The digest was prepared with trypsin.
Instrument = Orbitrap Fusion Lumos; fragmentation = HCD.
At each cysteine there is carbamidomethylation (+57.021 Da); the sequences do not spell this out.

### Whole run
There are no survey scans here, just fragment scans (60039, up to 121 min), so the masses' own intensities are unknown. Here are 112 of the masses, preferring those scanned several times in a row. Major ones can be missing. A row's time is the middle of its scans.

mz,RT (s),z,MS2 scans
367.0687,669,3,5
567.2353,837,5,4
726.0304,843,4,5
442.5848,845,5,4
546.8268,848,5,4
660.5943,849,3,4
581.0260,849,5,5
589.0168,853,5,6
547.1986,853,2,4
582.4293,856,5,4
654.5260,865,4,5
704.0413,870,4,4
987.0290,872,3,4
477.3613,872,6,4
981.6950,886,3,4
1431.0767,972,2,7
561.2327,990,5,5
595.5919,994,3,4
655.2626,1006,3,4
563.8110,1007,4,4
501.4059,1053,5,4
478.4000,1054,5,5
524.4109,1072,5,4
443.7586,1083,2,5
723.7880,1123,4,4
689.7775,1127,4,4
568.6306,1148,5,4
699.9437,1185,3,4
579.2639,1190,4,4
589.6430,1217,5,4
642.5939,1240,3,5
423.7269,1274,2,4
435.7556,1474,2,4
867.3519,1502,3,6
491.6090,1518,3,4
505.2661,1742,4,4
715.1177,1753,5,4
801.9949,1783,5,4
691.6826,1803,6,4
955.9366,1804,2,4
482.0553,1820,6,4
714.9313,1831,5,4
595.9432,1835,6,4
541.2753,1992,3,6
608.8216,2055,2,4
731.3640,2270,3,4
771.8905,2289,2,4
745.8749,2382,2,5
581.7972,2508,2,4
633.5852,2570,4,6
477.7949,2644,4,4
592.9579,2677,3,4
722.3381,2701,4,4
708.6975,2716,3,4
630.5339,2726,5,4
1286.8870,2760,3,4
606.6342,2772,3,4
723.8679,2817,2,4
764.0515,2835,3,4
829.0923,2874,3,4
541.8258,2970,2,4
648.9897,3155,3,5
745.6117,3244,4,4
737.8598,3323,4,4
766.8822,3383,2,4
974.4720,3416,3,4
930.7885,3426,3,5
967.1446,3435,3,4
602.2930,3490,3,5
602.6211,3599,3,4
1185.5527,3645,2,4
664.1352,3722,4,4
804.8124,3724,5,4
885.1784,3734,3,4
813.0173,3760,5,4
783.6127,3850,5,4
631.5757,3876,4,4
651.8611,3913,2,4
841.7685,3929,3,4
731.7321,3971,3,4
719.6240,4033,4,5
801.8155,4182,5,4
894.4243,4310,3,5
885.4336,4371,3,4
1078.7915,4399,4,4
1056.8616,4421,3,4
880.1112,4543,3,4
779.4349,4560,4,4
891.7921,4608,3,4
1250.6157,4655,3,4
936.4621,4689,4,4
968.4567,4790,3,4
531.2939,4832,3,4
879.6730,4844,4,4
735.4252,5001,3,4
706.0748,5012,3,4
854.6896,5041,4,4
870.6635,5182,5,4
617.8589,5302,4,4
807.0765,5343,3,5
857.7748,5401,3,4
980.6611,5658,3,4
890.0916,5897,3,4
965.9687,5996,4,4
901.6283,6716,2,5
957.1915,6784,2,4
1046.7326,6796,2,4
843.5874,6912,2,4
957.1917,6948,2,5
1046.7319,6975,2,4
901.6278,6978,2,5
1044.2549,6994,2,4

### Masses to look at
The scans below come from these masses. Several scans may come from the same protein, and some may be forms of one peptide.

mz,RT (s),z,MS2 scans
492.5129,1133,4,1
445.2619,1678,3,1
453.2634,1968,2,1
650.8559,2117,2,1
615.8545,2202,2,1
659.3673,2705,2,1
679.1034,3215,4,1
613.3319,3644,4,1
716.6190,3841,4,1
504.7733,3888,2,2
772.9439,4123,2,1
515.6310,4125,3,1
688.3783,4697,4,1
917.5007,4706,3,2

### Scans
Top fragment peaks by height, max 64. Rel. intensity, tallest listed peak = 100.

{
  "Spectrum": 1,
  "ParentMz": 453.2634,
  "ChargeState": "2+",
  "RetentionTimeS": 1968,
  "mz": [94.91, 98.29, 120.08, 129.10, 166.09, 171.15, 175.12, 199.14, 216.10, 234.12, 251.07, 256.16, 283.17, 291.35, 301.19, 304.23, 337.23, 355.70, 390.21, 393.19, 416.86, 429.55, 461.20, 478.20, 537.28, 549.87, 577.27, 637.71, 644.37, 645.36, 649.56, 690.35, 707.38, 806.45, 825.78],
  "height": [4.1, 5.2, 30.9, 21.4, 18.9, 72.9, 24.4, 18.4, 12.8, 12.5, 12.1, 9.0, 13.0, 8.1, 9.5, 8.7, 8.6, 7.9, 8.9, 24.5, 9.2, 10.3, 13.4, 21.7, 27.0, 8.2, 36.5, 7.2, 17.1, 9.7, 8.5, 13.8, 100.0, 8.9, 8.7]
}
Fragment assignments:
- 175.12: y1
- 390.21: y3
- 537.28: y4
- 707.38: y6
- 806.45: y7
- 199.14: b2
- 256.16: b3
- 690.35: y6-NH3
- 171.15: a2
- 216.10: internal SQ
- 120.08: F immonium
Top candidate: VVGLFSQR, probability 0.99

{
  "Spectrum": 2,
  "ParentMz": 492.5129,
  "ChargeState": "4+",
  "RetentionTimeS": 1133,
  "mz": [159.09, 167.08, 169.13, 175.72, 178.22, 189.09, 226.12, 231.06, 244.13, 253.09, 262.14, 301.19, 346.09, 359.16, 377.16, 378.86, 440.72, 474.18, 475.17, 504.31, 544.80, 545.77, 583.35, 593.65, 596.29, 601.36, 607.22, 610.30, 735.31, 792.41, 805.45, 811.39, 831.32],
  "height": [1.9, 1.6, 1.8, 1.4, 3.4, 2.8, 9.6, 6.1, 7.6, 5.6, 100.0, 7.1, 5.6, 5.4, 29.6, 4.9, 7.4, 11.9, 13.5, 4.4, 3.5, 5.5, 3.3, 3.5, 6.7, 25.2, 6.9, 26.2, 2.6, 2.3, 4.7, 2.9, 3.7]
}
Fragment assignments:
- 504.31: y5
- 601.36: y6
- 301.19: y6^2
- 805.45: y8
- 544.80: y10^2
- 593.65: y17^3
- 189.09: b2
- 596.29: b6
- 792.41: b8
- 610.30: b12^2
- 583.35: y6-H2O
- 159.09: W immonium
Top candidate: TSGGRHPVSPWGFPTKGAK, probability 0.90

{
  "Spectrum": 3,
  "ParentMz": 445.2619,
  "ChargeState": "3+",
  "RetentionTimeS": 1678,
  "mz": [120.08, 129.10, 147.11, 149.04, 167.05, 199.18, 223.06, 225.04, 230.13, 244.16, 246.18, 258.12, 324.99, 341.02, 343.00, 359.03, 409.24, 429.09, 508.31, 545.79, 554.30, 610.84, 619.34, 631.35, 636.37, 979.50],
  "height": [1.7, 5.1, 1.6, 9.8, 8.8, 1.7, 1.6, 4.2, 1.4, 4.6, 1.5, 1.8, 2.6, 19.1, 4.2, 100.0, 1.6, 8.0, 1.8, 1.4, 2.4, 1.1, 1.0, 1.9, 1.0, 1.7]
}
Fragment assignments:
- 147.11: y1
- 246.18: y2
- 409.24: y3
- 508.31: y4
- 636.37: y5
- 979.50: y8
- 554.30: y9^2
- 610.84: y10^2
- 129.10: y1-H2O
- 619.34: y5-NH3
- 545.79: y9-NH3^2
- 199.18: a2
Top candidate: ILKEDVQVYVK, probability 0.90

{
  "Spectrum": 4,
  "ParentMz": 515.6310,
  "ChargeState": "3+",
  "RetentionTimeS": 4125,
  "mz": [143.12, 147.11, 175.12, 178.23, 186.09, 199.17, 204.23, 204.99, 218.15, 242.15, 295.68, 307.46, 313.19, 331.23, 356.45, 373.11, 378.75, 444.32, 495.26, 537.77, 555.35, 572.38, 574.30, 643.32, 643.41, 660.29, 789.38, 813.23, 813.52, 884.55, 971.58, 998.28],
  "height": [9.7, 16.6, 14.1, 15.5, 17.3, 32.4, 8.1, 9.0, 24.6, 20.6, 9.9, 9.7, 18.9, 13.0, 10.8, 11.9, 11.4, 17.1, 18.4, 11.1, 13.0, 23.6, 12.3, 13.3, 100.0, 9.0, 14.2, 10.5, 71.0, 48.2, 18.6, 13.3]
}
Fragment assignments:
- 147.11: y1
- 971.58: y10
- 242.15: b3
- 313.19: b4
- 574.30: b6
Top candidate: GAIANFTAGLAQLLGK, probability 0.90

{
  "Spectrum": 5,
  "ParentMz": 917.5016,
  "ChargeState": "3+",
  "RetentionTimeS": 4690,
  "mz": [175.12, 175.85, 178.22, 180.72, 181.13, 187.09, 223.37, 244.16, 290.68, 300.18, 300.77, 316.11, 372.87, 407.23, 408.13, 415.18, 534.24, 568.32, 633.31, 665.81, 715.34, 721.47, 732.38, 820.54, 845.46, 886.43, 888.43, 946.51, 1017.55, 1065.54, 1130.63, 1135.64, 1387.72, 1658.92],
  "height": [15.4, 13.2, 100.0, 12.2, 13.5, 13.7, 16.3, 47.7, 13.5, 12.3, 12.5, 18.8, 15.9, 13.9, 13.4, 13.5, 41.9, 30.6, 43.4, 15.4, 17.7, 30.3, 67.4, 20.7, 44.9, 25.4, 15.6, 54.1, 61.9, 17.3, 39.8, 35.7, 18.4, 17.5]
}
Fragment assignments:
- 175.12: y1
- 534.24: y4
- 633.31: y5
- 732.38: y6
- 845.46: y7
- 946.51: y8
- 1017.55: y9
- 1130.63: y10
- 1387.72: y13
- 721.47: b7
- 820.54: b8
- 1135.64: b11
- 568.32: b11^2
- 316.11: internal AED
- 415.18: internal VAED
Top candidate: AGRPLLIVAEDVEGEALATLVVNNMR, probability 0.90

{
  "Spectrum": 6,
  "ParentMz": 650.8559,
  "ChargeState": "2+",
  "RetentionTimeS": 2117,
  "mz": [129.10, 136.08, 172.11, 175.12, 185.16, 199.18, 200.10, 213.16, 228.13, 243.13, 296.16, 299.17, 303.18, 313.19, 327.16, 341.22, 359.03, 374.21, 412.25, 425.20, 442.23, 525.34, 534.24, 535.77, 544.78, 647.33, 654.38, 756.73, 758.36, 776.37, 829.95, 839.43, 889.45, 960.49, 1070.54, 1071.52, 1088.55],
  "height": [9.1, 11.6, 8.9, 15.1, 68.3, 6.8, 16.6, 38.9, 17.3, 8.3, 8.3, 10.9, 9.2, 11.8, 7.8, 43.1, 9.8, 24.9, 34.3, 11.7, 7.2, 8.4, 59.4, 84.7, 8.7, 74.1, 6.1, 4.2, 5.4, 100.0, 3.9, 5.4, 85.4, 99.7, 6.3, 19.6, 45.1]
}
Fragment assignments:
- 175.12: y1
- 303.18: y2
- 374.21: y3
- 534.24: y4
- 647.33: y5
- 776.37: y6
- 889.45: y7
- 960.49: y8
- 1088.55: y9
- 544.78: y9^2
- 213.16: b2
- 341.22: b3
- 412.25: b4
- 525.34: b5
- 654.38: b6
- 758.36: y6-H2O
- 1070.54: y9-H2O
- 1071.52: y9-NH3
- 535.77: y9-H2O^2
- 185.16: a2
- 172.11: internal QA-CO
- 200.10: internal QA
- 228.13: internal VQ
- 243.13: internal LE
- 299.17: internal VQA
- 313.19: internal QAL
- 442.23: internal QALE
Top candidate: IVQALELCAQR, probability 0.99

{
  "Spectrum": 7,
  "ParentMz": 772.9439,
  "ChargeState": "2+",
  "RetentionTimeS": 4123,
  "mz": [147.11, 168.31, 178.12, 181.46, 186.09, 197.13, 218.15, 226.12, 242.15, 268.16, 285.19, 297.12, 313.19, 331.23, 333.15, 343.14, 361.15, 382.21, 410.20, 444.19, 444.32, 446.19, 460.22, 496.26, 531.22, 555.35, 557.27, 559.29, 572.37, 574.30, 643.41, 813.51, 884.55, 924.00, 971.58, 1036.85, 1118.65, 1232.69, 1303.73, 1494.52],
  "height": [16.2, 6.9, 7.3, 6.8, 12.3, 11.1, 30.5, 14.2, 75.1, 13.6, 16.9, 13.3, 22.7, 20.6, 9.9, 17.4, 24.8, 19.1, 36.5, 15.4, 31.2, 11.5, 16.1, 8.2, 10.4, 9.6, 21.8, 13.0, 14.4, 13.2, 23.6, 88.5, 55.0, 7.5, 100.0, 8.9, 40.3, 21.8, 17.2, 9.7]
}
The same neutral mass as scan 4, at another charge and at about the same time. Shared peaks include that scan's b3, b4, b6, y1 and y10.
Fragment assignments:
- 147.11: y1
- 971.58: y10
- 1118.65: y11
- 1232.69: y12
- 1303.73: y13
- 242.15: b3
- 313.19: b4
- 574.30: b6
- 410.20: b5-NH3
- 557.27: b6-NH3
- 285.19: a4
- 333.15: internal ANF
Top candidate: GAIANFTAGLAQLLGK, probability 0.90

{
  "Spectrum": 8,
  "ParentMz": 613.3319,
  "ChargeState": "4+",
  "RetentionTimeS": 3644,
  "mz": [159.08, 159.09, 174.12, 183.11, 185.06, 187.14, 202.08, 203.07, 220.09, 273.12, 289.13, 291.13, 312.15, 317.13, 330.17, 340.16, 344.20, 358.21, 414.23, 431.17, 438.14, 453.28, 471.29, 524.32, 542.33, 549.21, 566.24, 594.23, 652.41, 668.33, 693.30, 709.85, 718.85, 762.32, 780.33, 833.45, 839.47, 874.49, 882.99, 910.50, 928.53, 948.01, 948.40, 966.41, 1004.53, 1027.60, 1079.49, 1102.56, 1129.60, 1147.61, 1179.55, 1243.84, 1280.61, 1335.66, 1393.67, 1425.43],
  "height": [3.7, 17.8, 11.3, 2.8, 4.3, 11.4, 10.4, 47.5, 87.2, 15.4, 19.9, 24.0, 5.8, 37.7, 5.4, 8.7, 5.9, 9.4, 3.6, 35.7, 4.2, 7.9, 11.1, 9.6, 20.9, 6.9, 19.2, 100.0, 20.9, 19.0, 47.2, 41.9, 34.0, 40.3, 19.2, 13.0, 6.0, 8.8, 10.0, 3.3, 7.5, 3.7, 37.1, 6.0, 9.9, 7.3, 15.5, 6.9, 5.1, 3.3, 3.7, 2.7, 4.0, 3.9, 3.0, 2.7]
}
Fragment assignments:
- 344.20: y5^2
- 1027.60: y9
- 833.45: y14^2
- 882.99: y15^2
- 1004.53: y17^2
- 330.17: b3
- 312.15: b3-H2O
- 668.33: b6-H2O
- 1129.60: b20-H2O^2
Top candidate: IDTLNEVEYFKAGGILHYVLR, probability 0.90

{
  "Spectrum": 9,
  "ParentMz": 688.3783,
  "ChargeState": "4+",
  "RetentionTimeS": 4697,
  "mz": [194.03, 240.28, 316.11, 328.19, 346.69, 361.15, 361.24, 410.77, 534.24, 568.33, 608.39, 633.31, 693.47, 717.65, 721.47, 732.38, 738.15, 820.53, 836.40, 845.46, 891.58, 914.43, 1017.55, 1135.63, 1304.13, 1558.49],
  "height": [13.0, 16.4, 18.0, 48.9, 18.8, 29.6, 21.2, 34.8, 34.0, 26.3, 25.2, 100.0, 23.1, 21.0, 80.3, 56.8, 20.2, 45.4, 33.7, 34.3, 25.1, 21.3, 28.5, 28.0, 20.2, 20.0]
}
Same neutral mass as scan 5, at another charge and at about the same time. Recurring here: that scan's b8, b11, b11^2, y4, y5, y6, y7 and y9.
Fragment assignments:
- 534.24: y4
- 633.31: y5
- 732.38: y6
- 845.46: y7
- 1017.55: y9
- 608.39: b6
- 721.47: b7
- 361.24: b7^2
- 820.53: b8
- 410.77: b8^2
- 891.58: b9
- 1135.63: b11
- 568.33: b11^2
- 693.47: a7
Top candidate: AGRPLLIVAEDVEGEALATLVVNNMR, probability 0.90

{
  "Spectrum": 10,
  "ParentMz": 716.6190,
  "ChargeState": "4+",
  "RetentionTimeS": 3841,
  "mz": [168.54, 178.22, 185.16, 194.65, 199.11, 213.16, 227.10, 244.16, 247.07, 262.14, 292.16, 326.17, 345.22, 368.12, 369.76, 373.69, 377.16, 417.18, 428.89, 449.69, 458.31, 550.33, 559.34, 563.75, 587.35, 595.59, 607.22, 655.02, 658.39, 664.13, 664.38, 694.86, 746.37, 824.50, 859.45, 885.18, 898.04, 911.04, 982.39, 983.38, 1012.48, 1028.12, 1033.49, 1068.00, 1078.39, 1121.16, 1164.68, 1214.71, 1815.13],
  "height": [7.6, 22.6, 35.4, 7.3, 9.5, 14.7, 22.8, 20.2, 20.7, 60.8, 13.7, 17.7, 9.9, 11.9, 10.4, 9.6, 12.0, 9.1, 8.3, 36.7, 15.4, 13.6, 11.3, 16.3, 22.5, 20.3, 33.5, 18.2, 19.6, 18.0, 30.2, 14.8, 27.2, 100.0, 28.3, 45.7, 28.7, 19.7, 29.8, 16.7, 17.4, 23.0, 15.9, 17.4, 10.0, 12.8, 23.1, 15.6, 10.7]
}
Fragment assignments:
- 345.22: y3
- 458.31: y4
- 587.35: y5
- 658.39: y6
- 694.86: y13^2
- 859.45: y16^2
- 1033.49: b10
- 1068.00: b20^2
- 824.50: y8-H2O
Top candidate: LADAHPAEDLLSLEGMDKDLAAELAVR, probability 0.90

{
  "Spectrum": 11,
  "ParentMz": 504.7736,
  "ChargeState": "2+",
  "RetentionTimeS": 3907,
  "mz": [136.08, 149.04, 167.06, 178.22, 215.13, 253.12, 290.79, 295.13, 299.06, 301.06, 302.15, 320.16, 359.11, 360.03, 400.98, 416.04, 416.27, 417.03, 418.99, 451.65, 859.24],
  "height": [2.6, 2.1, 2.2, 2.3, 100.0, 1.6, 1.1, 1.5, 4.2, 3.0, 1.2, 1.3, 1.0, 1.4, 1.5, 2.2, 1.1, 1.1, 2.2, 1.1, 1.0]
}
Fragment assignments: nothing assigned
Top candidate: unidentified

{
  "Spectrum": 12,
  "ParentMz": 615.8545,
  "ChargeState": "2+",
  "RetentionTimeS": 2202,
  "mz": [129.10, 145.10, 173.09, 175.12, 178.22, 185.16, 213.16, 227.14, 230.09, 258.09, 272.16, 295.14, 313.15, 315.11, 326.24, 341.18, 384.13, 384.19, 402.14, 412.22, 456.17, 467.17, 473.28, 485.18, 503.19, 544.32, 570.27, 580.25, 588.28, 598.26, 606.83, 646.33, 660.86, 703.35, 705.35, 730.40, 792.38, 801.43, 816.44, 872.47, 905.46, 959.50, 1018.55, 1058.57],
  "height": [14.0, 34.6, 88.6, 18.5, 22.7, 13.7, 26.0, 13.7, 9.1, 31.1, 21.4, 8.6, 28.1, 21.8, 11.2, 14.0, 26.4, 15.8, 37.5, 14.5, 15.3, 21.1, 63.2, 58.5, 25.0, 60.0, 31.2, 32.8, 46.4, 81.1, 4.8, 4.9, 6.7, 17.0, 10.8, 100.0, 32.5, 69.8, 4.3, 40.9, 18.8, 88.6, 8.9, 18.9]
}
Fragment assignments:
- 175.12: y1
- 905.46: y8
- 1018.55: y9
- 213.16: b2
- 326.24: b3
- 872.47: b8
- 185.16: a2
Top candidate: IVITTQESAIR, probability 0.50
Looks chimeric with: TAVSAAWAGAGIR [z=2] - b2 173.09, b3 272.16, y5 473.28, y6 544.32, y7 730.40, y8 801.43, y10 959.50, y11 1058.57

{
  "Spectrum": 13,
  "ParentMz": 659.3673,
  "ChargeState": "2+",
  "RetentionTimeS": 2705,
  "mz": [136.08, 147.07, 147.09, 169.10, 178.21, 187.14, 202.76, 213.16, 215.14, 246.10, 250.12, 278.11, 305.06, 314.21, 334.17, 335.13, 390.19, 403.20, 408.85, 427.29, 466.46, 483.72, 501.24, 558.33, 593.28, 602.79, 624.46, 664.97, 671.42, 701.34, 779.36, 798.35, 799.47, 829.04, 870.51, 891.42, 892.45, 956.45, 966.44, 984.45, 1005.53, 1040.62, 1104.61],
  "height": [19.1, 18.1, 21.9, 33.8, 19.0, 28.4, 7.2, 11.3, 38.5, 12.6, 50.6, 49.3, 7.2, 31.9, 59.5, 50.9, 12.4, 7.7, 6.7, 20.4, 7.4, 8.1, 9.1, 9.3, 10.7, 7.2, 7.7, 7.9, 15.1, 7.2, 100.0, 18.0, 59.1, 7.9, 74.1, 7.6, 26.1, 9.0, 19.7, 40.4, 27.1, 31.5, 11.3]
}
Fragment assignments:
- 558.33: y5
- 671.42: y6
- 799.47: y8
- 870.51: y9
- 1040.62: y11
- 278.11: b2
- 335.13: b3
- 501.24: b5-H2O
- 250.12: a2
- 334.17: internal YGL
- 136.08: Y immonium
Top candidate: NYGLAGAIQIAAR, probability 0.99

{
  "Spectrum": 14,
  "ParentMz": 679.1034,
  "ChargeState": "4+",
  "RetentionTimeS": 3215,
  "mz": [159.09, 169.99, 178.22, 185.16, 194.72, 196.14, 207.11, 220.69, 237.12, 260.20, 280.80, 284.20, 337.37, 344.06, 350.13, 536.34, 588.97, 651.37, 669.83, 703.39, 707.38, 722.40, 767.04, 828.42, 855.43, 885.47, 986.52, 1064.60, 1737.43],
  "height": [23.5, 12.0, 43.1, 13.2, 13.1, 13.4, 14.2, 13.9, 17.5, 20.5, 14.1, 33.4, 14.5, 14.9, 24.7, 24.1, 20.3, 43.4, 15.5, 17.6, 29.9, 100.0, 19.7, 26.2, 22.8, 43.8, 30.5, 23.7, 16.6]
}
Fragment assignments:
- 260.20: y2
- 536.34: y4
- 651.37: y5
- 722.40: y6
- 885.47: y7
- 986.52: y8
- 284.20: b3
- 1064.60: b10
- 707.38: b12^2
- 855.43: b16-H2O^2
- 350.13: internal YAD
- 159.09: W immonium
Top candidate: LGIVKEHTSVWYADGATYADYLLK, probability 0.90

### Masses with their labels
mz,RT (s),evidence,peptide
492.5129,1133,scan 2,TSGGRHPVSPWGFPTKGAK
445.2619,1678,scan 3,ILKEDVQVYVK
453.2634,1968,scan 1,VVGLFSQR
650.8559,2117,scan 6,IVQALELCAQR
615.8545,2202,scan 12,IVITTQESAIR (only a guess)
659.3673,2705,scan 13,NYGLAGAIQIAAR
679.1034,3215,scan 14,LGIVKEHTSVWYADGATYADYLLK
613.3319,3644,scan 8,IDTLNEVEYFKAGGILHYVLR
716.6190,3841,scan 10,LADAHPAEDLLSLEGMDKDLAAELAVR
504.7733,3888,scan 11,unknown
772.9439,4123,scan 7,GAIANFTAGLAQLLGK
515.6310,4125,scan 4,GAIANFTAGLAQLLGK
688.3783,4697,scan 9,AGRPLLIVAEDVEGEALATLVVNNMR
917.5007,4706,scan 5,AGRPLLIVAEDVEGEALATLVVNNMR